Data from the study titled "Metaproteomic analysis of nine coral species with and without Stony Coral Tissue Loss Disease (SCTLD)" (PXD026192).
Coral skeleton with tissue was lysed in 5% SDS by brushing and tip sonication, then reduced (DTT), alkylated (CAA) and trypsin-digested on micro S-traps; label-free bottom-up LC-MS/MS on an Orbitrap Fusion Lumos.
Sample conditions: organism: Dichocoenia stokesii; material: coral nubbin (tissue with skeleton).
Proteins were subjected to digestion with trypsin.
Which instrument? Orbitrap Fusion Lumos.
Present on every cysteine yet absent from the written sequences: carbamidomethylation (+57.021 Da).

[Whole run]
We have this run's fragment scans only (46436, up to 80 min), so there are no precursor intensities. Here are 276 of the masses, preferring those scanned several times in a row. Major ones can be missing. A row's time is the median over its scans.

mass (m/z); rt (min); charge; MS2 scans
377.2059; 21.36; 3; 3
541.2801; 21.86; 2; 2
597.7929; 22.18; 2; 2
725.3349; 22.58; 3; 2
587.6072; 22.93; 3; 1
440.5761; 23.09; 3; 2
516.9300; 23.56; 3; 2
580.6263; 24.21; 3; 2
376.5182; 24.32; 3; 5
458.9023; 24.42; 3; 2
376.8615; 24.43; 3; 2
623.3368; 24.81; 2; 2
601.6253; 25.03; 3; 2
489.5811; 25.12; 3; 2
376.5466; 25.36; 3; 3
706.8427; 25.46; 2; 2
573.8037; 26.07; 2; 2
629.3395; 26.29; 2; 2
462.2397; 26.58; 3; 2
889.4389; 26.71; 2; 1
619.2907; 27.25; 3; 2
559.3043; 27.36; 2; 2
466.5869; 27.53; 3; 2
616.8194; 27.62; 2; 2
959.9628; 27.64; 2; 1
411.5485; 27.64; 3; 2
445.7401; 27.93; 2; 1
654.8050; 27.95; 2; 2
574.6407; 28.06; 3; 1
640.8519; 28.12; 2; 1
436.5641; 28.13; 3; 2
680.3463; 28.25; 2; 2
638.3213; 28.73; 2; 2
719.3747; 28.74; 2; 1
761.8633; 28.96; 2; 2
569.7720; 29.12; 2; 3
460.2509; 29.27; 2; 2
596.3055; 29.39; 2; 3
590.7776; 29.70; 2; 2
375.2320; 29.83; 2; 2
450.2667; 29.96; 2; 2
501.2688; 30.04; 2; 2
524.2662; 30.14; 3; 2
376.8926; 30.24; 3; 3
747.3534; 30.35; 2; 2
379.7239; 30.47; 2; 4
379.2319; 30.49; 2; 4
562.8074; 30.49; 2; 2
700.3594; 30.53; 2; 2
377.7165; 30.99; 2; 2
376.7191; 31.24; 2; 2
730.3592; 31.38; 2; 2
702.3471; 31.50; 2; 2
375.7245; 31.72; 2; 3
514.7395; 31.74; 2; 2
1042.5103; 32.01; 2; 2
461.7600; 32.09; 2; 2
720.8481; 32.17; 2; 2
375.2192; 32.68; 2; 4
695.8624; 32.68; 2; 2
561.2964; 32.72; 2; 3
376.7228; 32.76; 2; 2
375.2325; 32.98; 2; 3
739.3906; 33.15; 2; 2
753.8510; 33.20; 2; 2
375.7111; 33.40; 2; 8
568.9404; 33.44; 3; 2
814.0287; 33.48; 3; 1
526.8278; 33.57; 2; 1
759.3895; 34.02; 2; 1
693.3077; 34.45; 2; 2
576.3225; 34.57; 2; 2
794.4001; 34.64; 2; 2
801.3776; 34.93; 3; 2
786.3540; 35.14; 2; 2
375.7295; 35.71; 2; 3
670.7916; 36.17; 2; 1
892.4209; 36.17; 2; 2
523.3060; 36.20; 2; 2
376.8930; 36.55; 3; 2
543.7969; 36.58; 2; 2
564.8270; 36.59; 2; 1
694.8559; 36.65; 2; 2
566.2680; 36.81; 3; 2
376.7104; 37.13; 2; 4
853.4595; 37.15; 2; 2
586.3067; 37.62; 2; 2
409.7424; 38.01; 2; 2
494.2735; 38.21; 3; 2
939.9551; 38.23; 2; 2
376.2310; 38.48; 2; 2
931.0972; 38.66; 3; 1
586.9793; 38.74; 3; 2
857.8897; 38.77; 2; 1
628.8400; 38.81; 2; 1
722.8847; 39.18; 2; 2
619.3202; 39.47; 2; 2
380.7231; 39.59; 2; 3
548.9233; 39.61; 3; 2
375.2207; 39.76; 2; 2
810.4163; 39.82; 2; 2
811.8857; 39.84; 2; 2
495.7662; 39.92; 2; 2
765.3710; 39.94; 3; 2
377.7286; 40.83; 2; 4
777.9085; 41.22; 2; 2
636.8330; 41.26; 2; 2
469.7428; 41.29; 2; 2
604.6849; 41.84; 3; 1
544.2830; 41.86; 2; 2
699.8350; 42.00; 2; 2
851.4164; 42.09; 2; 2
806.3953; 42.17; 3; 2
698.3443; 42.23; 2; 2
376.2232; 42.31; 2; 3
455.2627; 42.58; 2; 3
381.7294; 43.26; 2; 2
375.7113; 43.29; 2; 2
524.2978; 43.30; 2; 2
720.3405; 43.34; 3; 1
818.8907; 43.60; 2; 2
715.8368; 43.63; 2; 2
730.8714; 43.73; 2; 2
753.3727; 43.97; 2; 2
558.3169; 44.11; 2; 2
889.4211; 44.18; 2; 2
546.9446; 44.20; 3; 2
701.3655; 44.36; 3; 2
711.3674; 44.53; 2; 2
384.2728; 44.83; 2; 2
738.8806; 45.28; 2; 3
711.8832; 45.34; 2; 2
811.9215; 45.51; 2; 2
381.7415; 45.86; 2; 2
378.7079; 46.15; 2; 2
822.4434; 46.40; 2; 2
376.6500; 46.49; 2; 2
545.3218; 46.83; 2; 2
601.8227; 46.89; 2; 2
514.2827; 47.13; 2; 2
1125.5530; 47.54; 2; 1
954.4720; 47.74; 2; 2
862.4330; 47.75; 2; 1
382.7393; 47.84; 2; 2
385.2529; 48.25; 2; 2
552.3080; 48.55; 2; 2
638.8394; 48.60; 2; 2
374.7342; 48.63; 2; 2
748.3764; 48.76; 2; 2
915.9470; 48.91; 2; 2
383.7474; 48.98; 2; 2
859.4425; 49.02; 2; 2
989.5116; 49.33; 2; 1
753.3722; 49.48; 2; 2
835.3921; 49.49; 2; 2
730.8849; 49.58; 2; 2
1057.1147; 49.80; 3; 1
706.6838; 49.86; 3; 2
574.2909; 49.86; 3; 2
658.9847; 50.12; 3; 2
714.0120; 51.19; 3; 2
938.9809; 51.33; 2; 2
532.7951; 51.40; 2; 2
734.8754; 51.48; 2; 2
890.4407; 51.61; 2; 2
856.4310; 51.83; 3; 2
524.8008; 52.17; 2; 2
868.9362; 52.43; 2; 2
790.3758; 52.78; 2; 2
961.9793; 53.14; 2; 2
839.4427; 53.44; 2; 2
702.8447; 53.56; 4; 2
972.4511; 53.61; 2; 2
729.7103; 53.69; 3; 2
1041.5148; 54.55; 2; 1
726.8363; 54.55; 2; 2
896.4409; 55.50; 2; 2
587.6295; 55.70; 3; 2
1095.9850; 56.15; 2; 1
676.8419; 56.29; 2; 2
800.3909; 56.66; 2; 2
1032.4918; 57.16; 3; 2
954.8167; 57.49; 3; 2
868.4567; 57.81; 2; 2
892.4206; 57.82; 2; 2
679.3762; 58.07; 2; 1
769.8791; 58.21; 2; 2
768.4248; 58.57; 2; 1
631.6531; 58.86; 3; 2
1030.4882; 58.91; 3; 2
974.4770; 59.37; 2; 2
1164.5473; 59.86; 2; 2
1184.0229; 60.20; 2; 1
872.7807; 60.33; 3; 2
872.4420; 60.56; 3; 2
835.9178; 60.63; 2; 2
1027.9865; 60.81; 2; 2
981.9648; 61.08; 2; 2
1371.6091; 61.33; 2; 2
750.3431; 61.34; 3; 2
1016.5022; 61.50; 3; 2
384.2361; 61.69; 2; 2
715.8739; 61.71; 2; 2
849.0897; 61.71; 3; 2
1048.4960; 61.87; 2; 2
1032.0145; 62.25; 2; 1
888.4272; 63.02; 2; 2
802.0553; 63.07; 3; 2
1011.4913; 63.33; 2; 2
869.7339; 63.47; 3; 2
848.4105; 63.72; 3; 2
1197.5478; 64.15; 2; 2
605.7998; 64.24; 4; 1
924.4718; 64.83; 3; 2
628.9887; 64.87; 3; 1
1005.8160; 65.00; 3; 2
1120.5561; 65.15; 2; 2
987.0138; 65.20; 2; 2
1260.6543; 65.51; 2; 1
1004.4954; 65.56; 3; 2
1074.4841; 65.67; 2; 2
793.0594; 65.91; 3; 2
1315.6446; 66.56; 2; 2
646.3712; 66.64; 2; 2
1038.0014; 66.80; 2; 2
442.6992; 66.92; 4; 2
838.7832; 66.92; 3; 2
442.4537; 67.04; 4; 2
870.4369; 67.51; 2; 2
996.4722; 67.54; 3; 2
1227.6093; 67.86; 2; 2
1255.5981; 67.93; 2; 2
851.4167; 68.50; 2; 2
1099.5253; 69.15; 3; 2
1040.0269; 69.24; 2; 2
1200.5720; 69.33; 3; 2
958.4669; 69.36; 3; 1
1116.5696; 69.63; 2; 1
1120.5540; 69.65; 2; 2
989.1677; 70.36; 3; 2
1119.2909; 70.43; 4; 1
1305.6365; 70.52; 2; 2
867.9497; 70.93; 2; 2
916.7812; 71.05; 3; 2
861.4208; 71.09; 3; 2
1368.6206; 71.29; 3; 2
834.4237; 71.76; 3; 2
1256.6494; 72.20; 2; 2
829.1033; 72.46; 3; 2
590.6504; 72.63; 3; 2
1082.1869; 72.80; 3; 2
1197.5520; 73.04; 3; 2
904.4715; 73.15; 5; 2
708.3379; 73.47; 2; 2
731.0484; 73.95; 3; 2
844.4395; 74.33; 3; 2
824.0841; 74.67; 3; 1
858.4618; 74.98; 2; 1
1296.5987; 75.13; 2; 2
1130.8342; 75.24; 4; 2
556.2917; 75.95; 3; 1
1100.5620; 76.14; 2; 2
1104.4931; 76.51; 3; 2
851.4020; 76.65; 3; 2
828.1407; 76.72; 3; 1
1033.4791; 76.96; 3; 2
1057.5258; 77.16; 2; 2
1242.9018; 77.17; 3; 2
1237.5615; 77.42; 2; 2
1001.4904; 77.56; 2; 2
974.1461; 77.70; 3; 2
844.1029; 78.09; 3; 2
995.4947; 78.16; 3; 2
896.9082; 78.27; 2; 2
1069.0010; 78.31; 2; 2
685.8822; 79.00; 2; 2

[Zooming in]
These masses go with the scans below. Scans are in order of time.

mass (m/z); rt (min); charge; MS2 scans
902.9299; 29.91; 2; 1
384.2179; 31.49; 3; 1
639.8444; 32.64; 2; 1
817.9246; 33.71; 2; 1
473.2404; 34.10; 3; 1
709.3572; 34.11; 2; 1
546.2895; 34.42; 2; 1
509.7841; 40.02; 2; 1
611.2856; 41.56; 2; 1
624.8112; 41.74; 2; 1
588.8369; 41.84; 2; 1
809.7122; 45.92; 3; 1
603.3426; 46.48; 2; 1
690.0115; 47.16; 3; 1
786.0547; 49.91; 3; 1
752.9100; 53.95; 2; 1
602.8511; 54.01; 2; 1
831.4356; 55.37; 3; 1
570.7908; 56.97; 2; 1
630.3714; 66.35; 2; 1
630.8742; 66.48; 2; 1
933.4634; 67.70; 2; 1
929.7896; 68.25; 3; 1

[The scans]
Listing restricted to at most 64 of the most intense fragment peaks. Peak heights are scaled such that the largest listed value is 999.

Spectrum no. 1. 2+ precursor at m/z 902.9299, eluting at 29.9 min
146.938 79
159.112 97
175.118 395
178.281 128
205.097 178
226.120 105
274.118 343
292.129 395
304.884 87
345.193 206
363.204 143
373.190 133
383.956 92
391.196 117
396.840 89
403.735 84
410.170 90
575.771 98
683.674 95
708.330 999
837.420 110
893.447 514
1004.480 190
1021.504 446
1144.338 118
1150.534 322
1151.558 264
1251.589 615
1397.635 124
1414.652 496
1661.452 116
First choice: FGSVYTEQGKPTGYDR (prob. 0.99)
Marked peaks: 175.118: y1, 708.330: y6, 893.447: y8, 1021.504: y9, 1150.534: y10, 575.771: y10(2+), 1251.589: y11, 1414.652: y12, 205.097: b2, 292.129: b3, 391.196: b4, 1004.480: y9-17, 1397.635: y12-17, 274.118: b3-18, 373.190: b4-18, 363.204: a4

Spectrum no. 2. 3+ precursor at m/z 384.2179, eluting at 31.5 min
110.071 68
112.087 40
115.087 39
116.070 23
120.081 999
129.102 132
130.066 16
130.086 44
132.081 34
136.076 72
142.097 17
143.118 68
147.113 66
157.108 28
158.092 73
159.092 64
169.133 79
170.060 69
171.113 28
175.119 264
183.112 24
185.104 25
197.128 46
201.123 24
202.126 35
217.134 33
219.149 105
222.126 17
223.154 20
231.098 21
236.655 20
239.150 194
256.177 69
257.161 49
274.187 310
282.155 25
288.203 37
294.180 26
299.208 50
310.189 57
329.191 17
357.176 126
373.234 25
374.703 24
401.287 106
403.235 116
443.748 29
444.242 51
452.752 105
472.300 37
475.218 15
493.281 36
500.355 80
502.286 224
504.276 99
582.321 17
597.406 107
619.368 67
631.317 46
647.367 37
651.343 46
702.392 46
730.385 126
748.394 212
First choice: FVRPFTEVR (prob. 0.99)
Marked peaks: 175.119: y1, 274.187: y2, 504.276: y4, 651.343: y5, 748.394: y6, 374.703: y6(2+), 452.752: y7(2+), 502.286: y8(2+), 202.126: b3(2+), 647.367: b5, 157.108: y1-18, 158.092: y1-17, 256.177: y2-18, 257.161: y2-17, 730.385: y6-18, 443.748: y7-18(2+), 444.242: y7-17(2+), 493.281: y8-18(2+), 219.149: a2, 619.368: a5, 231.098: int. TE, 475.218: int. PFTE, 112.087: immonium R-17, 120.081: immonium F

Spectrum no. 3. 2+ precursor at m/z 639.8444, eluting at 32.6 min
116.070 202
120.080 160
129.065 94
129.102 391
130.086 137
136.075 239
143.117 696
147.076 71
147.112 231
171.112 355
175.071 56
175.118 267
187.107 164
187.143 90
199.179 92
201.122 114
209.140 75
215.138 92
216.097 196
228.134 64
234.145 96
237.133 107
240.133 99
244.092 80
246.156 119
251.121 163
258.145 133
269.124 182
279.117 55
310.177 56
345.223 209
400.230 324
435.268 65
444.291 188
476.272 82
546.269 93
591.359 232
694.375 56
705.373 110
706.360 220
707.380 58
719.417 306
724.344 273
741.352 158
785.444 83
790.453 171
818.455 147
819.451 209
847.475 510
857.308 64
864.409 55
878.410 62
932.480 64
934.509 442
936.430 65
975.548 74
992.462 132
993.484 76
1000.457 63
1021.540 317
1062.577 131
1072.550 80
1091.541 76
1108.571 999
First choice: AVSSSGAQFVVAR (prob. 0.99)
Marked peaks: 175.118: y1, 246.156: y2, 345.223: y3, 444.291: y4, 591.359: y5, 719.417: y6, 790.453: y7, 847.475: y8, 934.509: y9, 1021.540: y10, 1108.571: y11, 171.112: b2, 258.145: b3, 1091.541: y11-17, 240.133: b3-18, 143.117: a2, 129.065: int. GA, 147.076: int. SS-28, 175.071: int. SS, 187.107: int. VS, 216.097: int. SGA, 120.080: immonium F

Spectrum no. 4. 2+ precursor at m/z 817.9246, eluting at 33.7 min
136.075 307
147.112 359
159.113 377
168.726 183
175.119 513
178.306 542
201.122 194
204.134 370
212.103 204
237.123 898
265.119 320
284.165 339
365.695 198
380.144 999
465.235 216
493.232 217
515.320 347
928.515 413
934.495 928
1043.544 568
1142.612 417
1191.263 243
First choice: TYDLVDGKNNPTLGK (prob. 0.99)
Marked peaks: 147.112: y1, 204.134: y2, 515.320: y5, 928.515: y9, 1043.544: y10, 1142.612: y11, 265.119: b2, 380.144: b3, 493.232: b4, 237.123: a2, 465.235: a4, 212.103: int. NP, 136.075: immonium Y

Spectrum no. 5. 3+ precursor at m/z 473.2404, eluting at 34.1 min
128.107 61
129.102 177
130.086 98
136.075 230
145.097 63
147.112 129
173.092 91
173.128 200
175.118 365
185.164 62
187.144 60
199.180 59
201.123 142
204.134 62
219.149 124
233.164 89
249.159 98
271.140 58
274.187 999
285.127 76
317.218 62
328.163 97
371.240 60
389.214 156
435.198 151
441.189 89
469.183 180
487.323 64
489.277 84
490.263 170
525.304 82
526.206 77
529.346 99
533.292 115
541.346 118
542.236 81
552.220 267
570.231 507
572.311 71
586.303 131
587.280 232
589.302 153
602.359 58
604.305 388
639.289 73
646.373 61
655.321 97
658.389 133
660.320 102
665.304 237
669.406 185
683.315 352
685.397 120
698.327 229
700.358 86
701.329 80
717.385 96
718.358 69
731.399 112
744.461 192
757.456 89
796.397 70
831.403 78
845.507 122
First choice: EGYHTLLNTDVR (prob. 0.99)
Marked peaks: 175.118: y1, 274.187: y2, 389.214: y3, 490.263: y4, 604.305: y5, 717.385: y6, 701.329: b6, 587.280: y5-17, 700.358: y6-17, 469.183: b4-18, 570.231: b5-18, 683.315: b6-18, 796.397: b7-18, 136.075: immonium Y

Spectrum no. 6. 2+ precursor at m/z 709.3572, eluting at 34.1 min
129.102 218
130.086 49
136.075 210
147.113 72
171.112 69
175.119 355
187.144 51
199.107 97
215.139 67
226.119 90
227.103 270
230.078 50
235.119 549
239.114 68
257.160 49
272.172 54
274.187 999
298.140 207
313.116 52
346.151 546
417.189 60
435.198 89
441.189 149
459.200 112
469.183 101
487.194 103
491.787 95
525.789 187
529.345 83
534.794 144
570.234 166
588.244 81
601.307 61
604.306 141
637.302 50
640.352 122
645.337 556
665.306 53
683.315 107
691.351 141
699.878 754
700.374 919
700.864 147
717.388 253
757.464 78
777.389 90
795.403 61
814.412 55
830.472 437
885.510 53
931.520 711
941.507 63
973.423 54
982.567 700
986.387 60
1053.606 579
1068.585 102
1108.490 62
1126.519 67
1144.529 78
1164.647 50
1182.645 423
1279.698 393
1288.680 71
The same neutral mass as scan 5, in a different charge state and at about the same time. The peaks in common include that scan's y1, y2, y5 and y6.
First choice: EGYHTLLNTDVR (prob. 0.99)
Marked peaks: 175.119: y1, 274.187: y2, 604.306: y5, 717.388: y6, 830.472: y7, 931.520: y8, 1068.585: y9, 534.794: y9(2+), 1288.680: y11, 487.194: b4, 588.244: b5, 814.412: b7, 1144.529: b10, 257.160: y2-17, 700.374: y6-17, 525.789: y9-18(2+), 469.183: b4-18, 570.234: b5-18, 683.315: b6-18, 1126.519: b10-18, 459.200: a4, 187.144: int. TL-28, 215.139: int. TL, 239.114: int. HT, 136.075: immonium Y

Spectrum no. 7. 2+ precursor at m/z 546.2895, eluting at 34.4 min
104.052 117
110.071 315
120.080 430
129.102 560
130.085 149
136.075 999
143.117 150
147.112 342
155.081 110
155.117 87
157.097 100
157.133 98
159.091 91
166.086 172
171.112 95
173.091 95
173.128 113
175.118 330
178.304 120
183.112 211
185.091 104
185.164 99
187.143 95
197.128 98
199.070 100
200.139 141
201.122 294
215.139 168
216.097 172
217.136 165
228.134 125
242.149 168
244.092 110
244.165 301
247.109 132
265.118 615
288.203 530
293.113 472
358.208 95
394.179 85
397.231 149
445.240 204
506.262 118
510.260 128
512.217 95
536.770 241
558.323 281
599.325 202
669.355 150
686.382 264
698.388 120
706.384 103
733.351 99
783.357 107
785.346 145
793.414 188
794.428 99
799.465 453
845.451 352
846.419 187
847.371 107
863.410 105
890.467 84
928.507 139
First choice: YELQLSNPK (prob. 0.99)
Marked peaks: 147.112: y1, 244.165: y2, 358.208: y3, 445.240: y4, 558.323: y5, 686.382: y6, 799.465: y7, 928.507: y8, 293.113: b2, 129.102: y1-18, 130.085: y1-17, 669.355: y6-17, 265.118: a2, 136.075: immonium Y

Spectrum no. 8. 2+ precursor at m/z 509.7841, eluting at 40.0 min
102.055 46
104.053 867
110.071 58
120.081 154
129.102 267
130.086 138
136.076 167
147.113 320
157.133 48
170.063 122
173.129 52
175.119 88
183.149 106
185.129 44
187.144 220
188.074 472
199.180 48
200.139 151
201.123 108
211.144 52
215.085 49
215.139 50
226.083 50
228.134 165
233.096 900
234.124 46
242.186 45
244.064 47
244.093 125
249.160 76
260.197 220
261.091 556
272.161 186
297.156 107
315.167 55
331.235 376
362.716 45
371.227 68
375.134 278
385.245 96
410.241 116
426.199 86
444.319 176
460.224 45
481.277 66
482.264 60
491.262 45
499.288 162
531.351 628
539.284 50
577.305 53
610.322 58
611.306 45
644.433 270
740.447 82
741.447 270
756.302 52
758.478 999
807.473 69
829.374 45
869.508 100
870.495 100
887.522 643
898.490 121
First choice: MENISIALK (prob. 0.99)
Marked peaks: 147.113: y1, 260.197: y2, 331.235: y3, 444.319: y4, 531.351: y5, 644.433: y6, 758.478: y7, 887.522: y8, 261.091: b2, 375.134: b3, 129.102: y1-18, 130.086: y1-17, 242.186: y2-18, 741.447: y7-17, 371.227: y7-17(2+), 869.508: y8-18, 870.495: y8-17, 233.096: a2, 157.133: int. IA-28, 173.129: int. IS-28, 185.129: int. IA, 200.139: int. NI-28, 201.123: int. IS, 226.083: int. EN-18, 228.134: int. NI, 244.093: int. EN, 272.161: int. SIA, 297.156: int. NIS-18, 315.167: int. NIS, 385.245: int. ISIA, 102.055: immonium E, 104.053: immonium M

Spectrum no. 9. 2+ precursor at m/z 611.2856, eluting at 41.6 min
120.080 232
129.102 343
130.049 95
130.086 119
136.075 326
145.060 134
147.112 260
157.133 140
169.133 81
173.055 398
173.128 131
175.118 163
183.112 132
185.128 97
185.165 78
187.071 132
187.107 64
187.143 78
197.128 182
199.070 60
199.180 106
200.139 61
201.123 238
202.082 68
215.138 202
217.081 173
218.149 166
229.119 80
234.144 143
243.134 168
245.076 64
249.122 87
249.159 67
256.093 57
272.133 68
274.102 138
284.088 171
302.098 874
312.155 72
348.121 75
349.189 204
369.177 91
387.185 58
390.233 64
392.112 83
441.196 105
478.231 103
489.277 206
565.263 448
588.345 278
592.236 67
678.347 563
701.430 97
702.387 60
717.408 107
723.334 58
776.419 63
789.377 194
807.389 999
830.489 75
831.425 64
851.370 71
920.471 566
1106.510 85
First choice: DGEIELSEMAK (prob. 0.99)
Marked peaks: 147.112: y1, 218.149: y2, 349.189: y3, 478.231: y4, 565.263: y5, 678.347: y6, 807.389: y7, 920.471: y8, 173.055: b2, 302.098: b3, 129.102: y1-18, 130.086: y1-17, 200.139: y2-18, 201.123: y2-17, 789.377: y7-18, 284.088: b3-18, 145.060: a2, 274.102: a3, 187.071: int. GE, 199.070: int. SE-18, 215.138: int. EI-28, 217.081: int. SE, 243.134: int. EI, 348.121: int. SEM

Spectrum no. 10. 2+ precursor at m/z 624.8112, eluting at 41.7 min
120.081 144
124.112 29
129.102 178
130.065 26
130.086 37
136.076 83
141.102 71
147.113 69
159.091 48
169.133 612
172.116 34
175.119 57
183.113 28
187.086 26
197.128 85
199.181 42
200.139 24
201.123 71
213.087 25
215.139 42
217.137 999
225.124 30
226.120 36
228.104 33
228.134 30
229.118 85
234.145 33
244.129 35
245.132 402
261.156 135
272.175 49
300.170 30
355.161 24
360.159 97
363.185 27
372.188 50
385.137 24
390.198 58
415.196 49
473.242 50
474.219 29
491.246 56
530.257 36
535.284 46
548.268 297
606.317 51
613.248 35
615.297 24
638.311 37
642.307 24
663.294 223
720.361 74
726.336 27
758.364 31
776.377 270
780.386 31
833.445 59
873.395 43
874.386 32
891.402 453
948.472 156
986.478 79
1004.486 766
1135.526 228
First choice: IMLDLDGTENK (prob. 0.85) or LMLDLDGTENK (prob. 0.15)
Marked peaks, assuming the first: 147.113: y1, 261.156: y2, 390.198: y3, 491.246: y4, 548.268: y5, 663.294: y6, 776.377: y7, 891.402: y8, 1004.486: y9, 1135.526: y10, 245.132: b2, 473.242: b4, 129.102: y1-18, 130.086: y1-17, 244.129: y2-17, 372.188: y3-18, 474.219: y4-17, 530.257: y5-18, 873.395: y8-18, 874.386: y8-17, 986.478: y9-18, 217.137: a2, 201.123: int. LD-28, 229.118: int. LD, 360.159: int. MLD

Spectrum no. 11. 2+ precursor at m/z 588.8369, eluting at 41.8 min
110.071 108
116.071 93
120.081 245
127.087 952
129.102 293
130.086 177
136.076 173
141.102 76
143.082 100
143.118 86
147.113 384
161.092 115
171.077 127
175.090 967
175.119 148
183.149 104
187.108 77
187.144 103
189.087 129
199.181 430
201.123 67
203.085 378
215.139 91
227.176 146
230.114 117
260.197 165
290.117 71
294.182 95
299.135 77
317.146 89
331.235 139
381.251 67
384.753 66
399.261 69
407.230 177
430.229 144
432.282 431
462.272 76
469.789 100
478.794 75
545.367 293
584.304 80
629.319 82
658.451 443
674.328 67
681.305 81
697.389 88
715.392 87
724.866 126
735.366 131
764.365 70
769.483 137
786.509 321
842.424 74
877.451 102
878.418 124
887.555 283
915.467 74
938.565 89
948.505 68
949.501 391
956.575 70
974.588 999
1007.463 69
First choice: AMSTQLITAIK (prob. 0.99)
Marked peaks: 147.113: y1, 260.197: y2, 331.235: y3, 432.282: y4, 545.367: y5, 658.451: y6, 786.509: y7, 887.555: y8, 974.588: y9, 203.085: b2, 290.117: b3, 129.102: y1-18, 130.086: y1-17, 769.483: y7-17, 384.753: y7-18(2+), 956.575: y9-18, 478.794: y9-18(2+), 175.090: a2, 161.092: int. ST-28, 171.077: int. ST-18, 187.144: int. IT-28, 189.087: int. ST, 199.181: int. LI-28, 215.139: int. IT, 227.176: int. LI, 230.114: int. TQ, 299.135: int. STQ-18, 317.146: int. STQ, 399.261: int. LITA, 430.229: int. STQL

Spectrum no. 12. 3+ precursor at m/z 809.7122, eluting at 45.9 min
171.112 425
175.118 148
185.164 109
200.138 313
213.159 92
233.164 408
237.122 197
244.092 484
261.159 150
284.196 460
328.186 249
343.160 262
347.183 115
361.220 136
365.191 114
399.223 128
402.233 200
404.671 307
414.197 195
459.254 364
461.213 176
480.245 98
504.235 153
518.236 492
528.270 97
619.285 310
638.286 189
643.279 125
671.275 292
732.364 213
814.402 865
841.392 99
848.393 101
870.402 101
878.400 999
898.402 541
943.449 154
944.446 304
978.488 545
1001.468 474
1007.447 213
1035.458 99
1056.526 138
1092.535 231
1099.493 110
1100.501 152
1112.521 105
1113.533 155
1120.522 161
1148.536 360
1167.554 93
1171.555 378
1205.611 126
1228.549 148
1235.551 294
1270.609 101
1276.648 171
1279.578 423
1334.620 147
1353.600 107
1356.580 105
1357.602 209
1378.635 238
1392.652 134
First choice: NIHGDTPYHIMFGPDICGPGTK (prob. 0.99)
Marked peaks: 402.233: y4, 459.254: y5, 619.285: y6, 732.364: y7, 944.446: y9, 1001.468: y10, 1392.652: y13, 1100.501: y20(2+), 365.191: b3, 638.286: b6, 898.402: b8, 1035.458: b9, 518.236: b9(2+), 1148.536: b10, 1279.578: b11, 347.183: b3-18, 200.138: a2, 870.402: a8

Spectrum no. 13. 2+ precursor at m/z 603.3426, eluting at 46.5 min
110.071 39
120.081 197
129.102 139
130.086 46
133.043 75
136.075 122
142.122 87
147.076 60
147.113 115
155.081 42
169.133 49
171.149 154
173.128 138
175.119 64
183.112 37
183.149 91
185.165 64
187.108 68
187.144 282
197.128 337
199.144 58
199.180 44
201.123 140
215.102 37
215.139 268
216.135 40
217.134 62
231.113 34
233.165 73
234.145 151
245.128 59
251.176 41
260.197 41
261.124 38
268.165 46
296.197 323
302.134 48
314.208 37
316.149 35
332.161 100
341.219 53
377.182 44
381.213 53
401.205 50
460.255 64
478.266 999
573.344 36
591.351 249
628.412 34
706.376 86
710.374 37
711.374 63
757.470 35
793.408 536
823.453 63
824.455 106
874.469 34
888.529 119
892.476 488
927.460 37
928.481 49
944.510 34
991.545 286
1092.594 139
First choice: ITVVSDIPFSK (prob. 0.99)
Marked peaks: 147.113: y1, 234.145: y2, 381.213: y3, 478.266: y4, 591.351: y5, 706.376: y6, 793.408: y7, 892.476: y8, 991.545: y9, 1092.594: y10, 215.139: b2, 314.208: b3, 129.102: y1-18, 130.086: y1-17, 216.135: y2-18, 460.255: y4-18, 573.344: y5-18, 874.469: y8-18, 197.128: b2-18, 296.197: b3-18, 187.144: a2, 171.149: int. VV-28, 173.128: int. TV-28, 183.112: int. TV-18, 187.108: int. VS, 199.144: int. VV, 201.123: int. TV, 217.134: int. PF-28, 245.128: int. PF, 302.134: int. VSD, 316.149: int. SDI, 332.161: int. PFS, 401.205: int. VVSD, 120.081: immonium F

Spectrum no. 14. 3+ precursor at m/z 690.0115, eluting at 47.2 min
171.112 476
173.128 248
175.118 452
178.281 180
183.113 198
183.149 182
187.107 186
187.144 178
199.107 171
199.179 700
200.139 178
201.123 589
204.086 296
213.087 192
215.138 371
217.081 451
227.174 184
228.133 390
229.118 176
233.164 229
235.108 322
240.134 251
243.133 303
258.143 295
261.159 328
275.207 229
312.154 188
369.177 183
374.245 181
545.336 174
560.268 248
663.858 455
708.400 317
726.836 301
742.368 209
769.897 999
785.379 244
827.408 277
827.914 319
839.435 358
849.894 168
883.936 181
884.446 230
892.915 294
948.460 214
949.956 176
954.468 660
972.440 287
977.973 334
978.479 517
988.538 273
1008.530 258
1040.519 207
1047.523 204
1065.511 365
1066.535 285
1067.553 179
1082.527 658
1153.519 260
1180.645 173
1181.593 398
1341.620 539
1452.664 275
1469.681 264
First choice: LGLSEVQCVQDMYNGVKK (prob. 0.99)
Marked peaks: 275.207: y2, 545.336: y5, 708.400: y6, 839.435: y7, 954.468: y8, 1082.527: y9, 1181.593: y10, 1341.620: y11, 1469.681: y12, 892.915: y15(2+), 977.973: y17(2+), 171.112: b2, 1452.664: y12-17, 726.836: y12-17(2+), 240.134: int. GLS-18, 258.143: int. GLS, 978.479: y17(2+)+i

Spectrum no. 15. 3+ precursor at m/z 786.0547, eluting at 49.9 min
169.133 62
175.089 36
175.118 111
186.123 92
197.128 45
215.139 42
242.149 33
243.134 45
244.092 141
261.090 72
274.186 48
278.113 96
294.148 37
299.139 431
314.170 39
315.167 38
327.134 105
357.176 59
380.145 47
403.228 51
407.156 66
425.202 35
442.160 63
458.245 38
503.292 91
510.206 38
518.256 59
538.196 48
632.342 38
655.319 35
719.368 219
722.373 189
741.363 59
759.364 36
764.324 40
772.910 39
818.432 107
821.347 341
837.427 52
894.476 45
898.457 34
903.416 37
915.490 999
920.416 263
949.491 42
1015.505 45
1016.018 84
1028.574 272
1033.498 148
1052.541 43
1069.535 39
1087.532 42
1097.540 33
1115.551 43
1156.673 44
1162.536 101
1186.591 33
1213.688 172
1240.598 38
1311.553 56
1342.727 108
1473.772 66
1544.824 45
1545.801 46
First choice: YYDQLEAMEGKLPVSESQIR (prob. 0.99)
Marked peaks: 175.118: y1, 503.292: y4, 632.342: y5, 719.368: y6, 818.432: y7, 915.490: y8, 458.245: y8(2+), 1028.574: y9, 1156.673: y10, 1213.688: y11, 1342.727: y12, 1473.772: y13, 1544.824: y14, 772.910: y14(2+), 837.427: y15(2+), 1015.505: y18(2+), 327.134: b2, 442.160: b3, 898.457: y8-17, 949.491: y17-17(2+), 1311.553: b11-17, 299.139: a2, 169.133: int. PV-28, 186.123: int. GK, 197.128: int. PV, 215.139: int. LE-28, 242.149: int. QL, 243.134: int. LE, 244.092: int. DQ, 261.090: int. ME, 314.170: int. LEA, 315.167: int. EGK, 357.176: int. DQL, 407.156: int. YDQ
Probably mixed in: GGYMEIVGMDDEVR/2 at m/z 785.85, with 274.186: y2, 278.113: b3, 403.228: y3, 518.256: y4, 538.196: b5, 764.324: y6, 821.347: y7, 920.416: y8, 1033.498: y9, 1162.536: y10

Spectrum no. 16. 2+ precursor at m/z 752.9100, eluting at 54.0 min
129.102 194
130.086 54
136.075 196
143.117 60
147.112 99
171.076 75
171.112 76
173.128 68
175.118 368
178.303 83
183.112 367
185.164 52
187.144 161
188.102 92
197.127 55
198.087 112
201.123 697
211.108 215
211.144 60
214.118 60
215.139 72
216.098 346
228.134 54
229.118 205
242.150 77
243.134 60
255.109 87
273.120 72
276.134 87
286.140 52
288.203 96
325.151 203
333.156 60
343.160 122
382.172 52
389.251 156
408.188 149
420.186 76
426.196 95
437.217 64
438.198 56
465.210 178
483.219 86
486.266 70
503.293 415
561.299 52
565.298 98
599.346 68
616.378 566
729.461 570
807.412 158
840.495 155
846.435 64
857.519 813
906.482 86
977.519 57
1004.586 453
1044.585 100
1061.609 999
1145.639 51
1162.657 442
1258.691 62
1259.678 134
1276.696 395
First choice: EVNTGFQLLNTIR (prob. 0.99)
Marked peaks: 175.118: y1, 288.203: y2, 389.251: y3, 503.293: y4, 616.378: y5, 729.461: y6, 857.519: y7, 1004.586: y8, 1061.609: y9, 1162.657: y10, 1276.696: y11, 229.118: b2, 343.160: b3, 486.266: y4-17, 599.346: y5-17, 840.495: y7-17, 1044.585: y9-17, 1145.639: y10-17, 1258.691: y11-18, 1259.678: y11-17, 211.108: b2-18, 325.151: b3-18, 426.196: b4-18, 483.219: b5-18, 201.123: a2, 187.144: int. TI-28, 188.102: int. NT-28, 197.127: int. TI-18, 198.087: int. NT-18, 214.118: int. VN, 215.139: int. TI, 216.098: int. NT, 228.134: int. LN, 242.150: int. QL, 255.109: int. NTG-18, 273.120: int. NTG, 276.134: int. FQ, 333.156: int. GFQ, 420.186: int. NTGF

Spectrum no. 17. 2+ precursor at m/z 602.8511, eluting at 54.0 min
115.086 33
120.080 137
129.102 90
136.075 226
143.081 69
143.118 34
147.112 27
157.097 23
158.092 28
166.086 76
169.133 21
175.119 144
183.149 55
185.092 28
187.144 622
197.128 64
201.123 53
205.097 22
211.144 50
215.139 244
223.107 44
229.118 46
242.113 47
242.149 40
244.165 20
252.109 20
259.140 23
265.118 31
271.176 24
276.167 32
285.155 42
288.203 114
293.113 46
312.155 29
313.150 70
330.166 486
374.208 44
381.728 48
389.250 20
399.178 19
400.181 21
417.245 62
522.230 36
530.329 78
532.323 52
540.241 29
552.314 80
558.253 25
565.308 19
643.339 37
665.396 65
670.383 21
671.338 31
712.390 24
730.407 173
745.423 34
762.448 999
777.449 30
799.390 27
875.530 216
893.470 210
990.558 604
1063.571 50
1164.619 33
First choice: TLDLPIYITR (prob. 0.85) or TLDLPIYLTR (prob. 0.15)
Marked peaks, assuming the first: 175.119: y1, 276.167: y2, 389.250: y3, 552.314: y4, 665.396: y5, 762.448: y6, 381.728: y6(2+), 875.530: y7, 990.558: y8, 215.139: b2, 330.166: b3, 158.092: y1-17, 259.140: y2-17, 745.423: y6-17, 197.128: b2-18, 312.155: b3-18, 187.144: a2, 183.149: int. LP-28, 201.123: int. LD-28, 211.144: int. LP, 229.118: int. LD, 374.208: int. PIY, 136.075: immonium Y
Probably mixed in: AAVPSGASTGIYEALELR/3 at m/z 602.32, with 143.081: b2, 242.149: b3, 288.203: y2, 417.245: y3, 530.329: y4, 730.407: y6, 799.390: b10, 893.470: y7, 1063.571: y9, 1164.619: y10

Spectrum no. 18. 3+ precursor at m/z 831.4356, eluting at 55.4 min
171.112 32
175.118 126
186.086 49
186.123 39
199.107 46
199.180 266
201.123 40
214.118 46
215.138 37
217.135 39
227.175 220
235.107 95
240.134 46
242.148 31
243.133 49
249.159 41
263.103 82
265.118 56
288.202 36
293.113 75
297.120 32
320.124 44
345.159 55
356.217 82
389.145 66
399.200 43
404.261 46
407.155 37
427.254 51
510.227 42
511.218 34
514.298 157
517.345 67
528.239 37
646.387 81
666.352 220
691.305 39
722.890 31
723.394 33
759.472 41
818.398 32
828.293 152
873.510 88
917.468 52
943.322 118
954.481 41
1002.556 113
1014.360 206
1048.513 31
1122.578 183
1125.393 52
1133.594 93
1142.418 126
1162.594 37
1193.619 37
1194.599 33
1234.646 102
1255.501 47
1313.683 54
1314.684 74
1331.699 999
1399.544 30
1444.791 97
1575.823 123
First choice: ILYEGQNIMIPTMDNLE[+14.0157]VTKR (prob. 0.15) or ILYEGQNIMIPTMDNLEVTK[+14.0157]R (prob. 0.10)
Marked peaks, assuming the first: 175.118: y1, 404.261: y3, 646.387: y5, 759.472: y6, 873.510: y7, 227.175: b2, 818.398: b7, 199.180: a2

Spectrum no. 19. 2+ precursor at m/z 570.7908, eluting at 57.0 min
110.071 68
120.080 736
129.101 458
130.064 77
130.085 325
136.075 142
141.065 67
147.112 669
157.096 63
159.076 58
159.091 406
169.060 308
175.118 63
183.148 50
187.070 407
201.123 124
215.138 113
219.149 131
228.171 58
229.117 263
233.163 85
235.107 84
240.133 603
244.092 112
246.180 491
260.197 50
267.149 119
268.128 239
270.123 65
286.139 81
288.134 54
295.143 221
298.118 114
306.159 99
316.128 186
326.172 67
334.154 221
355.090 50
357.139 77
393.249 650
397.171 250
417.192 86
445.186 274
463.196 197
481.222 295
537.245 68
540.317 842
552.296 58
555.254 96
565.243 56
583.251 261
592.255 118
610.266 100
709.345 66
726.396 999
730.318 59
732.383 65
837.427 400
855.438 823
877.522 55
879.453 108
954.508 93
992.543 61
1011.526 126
First choice: EGVEWFFVK (prob. 0.99)
Marked peaks: 147.112: y1, 246.180: y2, 393.249: y3, 540.317: y4, 726.396: y5, 855.438: y6, 954.508: y7, 1011.526: y8, 187.070: b2, 286.139: b3, 129.101: y1-18, 130.085: y1-17, 228.171: y2-18, 837.427: y6-18, 169.060: b2-18, 268.128: b3-18, 397.171: b4-18, 583.251: b5-18, 730.318: b6-18, 159.076: a2, 157.096: int. GV, 201.123: int. VE-28, 229.117: int. VE, 267.149: int. FF-28, 288.134: int. EW-28, 295.143: int. FF, 298.118: int. EW-18, 306.159: int. WF-28, 316.128: int. EW, 334.154: int. WF, 445.186: int. EWF-18, 463.196: int. EWF, 481.222: int. WFF, 610.266: int. EWFF, 120.080: immonium F, 159.091: immonium W

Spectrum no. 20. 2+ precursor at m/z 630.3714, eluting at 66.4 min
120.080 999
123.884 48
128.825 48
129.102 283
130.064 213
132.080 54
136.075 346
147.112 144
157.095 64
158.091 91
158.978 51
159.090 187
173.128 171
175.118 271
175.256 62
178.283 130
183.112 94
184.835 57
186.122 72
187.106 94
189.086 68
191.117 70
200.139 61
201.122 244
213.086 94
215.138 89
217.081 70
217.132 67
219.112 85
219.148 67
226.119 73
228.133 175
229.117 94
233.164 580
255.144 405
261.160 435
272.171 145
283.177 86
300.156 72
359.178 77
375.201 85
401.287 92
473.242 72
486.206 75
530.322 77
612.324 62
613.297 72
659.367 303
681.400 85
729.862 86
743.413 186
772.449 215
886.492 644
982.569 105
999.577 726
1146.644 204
First choice: IFINIEELLR (prob. 0.99)
Marked peaks: 175.118: y1, 401.287: y3, 530.322: y4, 659.367: y5, 772.449: y6, 886.492: y7, 999.577: y8, 1146.644: y9, 261.160: b2, 158.091: y1-17, 233.164: a2, 200.139: int. IN-28, 228.133: int. IN, 375.201: int. FIN, 120.080: immonium F

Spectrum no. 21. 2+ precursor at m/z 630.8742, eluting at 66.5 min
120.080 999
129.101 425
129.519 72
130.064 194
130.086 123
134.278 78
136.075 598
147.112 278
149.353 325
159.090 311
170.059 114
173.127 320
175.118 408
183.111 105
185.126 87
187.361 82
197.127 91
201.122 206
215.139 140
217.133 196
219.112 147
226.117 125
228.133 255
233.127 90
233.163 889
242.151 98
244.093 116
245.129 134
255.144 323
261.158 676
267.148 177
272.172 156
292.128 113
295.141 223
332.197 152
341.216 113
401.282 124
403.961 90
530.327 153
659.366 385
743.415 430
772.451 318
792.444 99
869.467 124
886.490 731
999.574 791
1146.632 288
First choice: IFINIEELLR selected as M+1 (prob. 0.99)
Marked peaks: 175.118: y1, 401.282: y3, 530.327: y4, 659.366: y5, 772.451: y6, 886.490: y7, 999.574: y8, 1146.632: y9, 261.158: b2, 869.467: y7-17, 233.163: a2, 228.133: int. IN, 341.216: int. INI, 120.080: immonium F

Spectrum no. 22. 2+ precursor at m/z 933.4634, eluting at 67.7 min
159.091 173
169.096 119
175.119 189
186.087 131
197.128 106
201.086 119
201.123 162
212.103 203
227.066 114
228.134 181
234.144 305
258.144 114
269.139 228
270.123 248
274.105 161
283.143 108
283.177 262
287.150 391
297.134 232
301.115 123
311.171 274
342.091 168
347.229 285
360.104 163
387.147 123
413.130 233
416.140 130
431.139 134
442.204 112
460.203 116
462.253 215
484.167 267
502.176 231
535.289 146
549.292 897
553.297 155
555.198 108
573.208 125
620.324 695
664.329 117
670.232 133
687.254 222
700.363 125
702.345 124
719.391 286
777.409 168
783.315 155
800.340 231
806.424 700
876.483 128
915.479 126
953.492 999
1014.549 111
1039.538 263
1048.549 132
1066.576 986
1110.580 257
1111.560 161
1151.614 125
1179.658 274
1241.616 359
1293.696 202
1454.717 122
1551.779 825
First choice: AAEDDANILFSVASDLSK (prob. 0.99)
Marked peaks: 234.144: y2, 347.229: y3, 462.253: y4, 549.292: y5, 620.324: y6, 719.391: y7, 806.424: y8, 953.492: y9, 1066.576: y10, 1179.658: y11, 1293.696: y12, 387.147: b4, 502.176: b5, 573.208: b6, 687.254: b7, 800.340: b8, 484.167: b5-18, 555.198: b6-18, 670.232: b7-17, 783.315: b8-17, 186.087: int. AN, 201.086: int. AE, 201.123: int. LS, 228.134: int. NI, 258.144: int. SVA, 274.105: int. ASD, 301.115: int. DAN, 342.091: int. EDD-18, 360.104: int. EDD, 416.140: int. DDAN, 431.139: int. AEDD

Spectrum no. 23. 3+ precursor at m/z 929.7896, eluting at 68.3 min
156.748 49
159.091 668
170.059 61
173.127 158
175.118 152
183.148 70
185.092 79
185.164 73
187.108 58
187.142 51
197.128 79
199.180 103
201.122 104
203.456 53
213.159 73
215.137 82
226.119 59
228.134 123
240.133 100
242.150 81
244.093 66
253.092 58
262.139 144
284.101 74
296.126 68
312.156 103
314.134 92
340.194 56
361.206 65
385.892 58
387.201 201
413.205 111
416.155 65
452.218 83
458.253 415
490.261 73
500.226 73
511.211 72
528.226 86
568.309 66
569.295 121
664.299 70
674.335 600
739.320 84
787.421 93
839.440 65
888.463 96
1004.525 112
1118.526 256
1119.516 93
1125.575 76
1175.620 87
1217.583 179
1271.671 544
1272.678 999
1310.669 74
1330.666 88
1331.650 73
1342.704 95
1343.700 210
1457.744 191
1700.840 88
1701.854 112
First choice: SIWAFGPDNSGPNILVDDTLPSEVDK selected as M+1 (prob. 0.85)
Marked peaks: 262.139: y2, 361.206: y3, 674.335: y6, 787.421: y7, 888.463: y8, 1217.583: y11, 1330.666: y12, 201.122: b2, 387.201: b3, 173.127: a2, 314.134: int. PSE, 528.226: int. PSEVD, 159.091: immonium W

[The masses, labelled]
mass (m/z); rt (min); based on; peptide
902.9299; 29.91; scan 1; FGSVYTEQGKPTGYDR
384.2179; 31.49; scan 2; FVRPFTEVR
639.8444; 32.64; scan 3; AVSSSGAQFVVAR
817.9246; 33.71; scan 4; TYDLVDGKNNPTLGK
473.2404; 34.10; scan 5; EGYHTLLNTDVR
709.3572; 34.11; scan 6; EGYHTLLNTDVR
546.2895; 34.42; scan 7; YELQLSNPK
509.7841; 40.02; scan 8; MENISIALK
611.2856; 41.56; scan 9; DGEIELSEMAK
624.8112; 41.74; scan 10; IMLDLDGTENK
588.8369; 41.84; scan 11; AMSTQLITAIK
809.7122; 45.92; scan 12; NIHGDTPYHIMFGPDICGPGTK
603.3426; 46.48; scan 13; ITVVSDIPFSK
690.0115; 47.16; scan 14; LGLSEVQCVQDMYNGVKK
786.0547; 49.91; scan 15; YYDQLEAMEGKLPVSESQIR
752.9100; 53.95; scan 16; EVNTGFQLLNTIR
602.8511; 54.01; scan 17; TLDLPIYITR
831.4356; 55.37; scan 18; ILYEGQNIMIPTMDNLE[+14.0157]VTKR (only a guess)
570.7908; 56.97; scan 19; EGVEWFFVK
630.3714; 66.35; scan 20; IFINIEELLR
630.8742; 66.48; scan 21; IFINIEELLR selected as M+1
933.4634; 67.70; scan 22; AAEDDANILFSVASDLSK
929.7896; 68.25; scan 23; SIWAFGPDNSGPNILVDDTLPSEVDK selected as M+1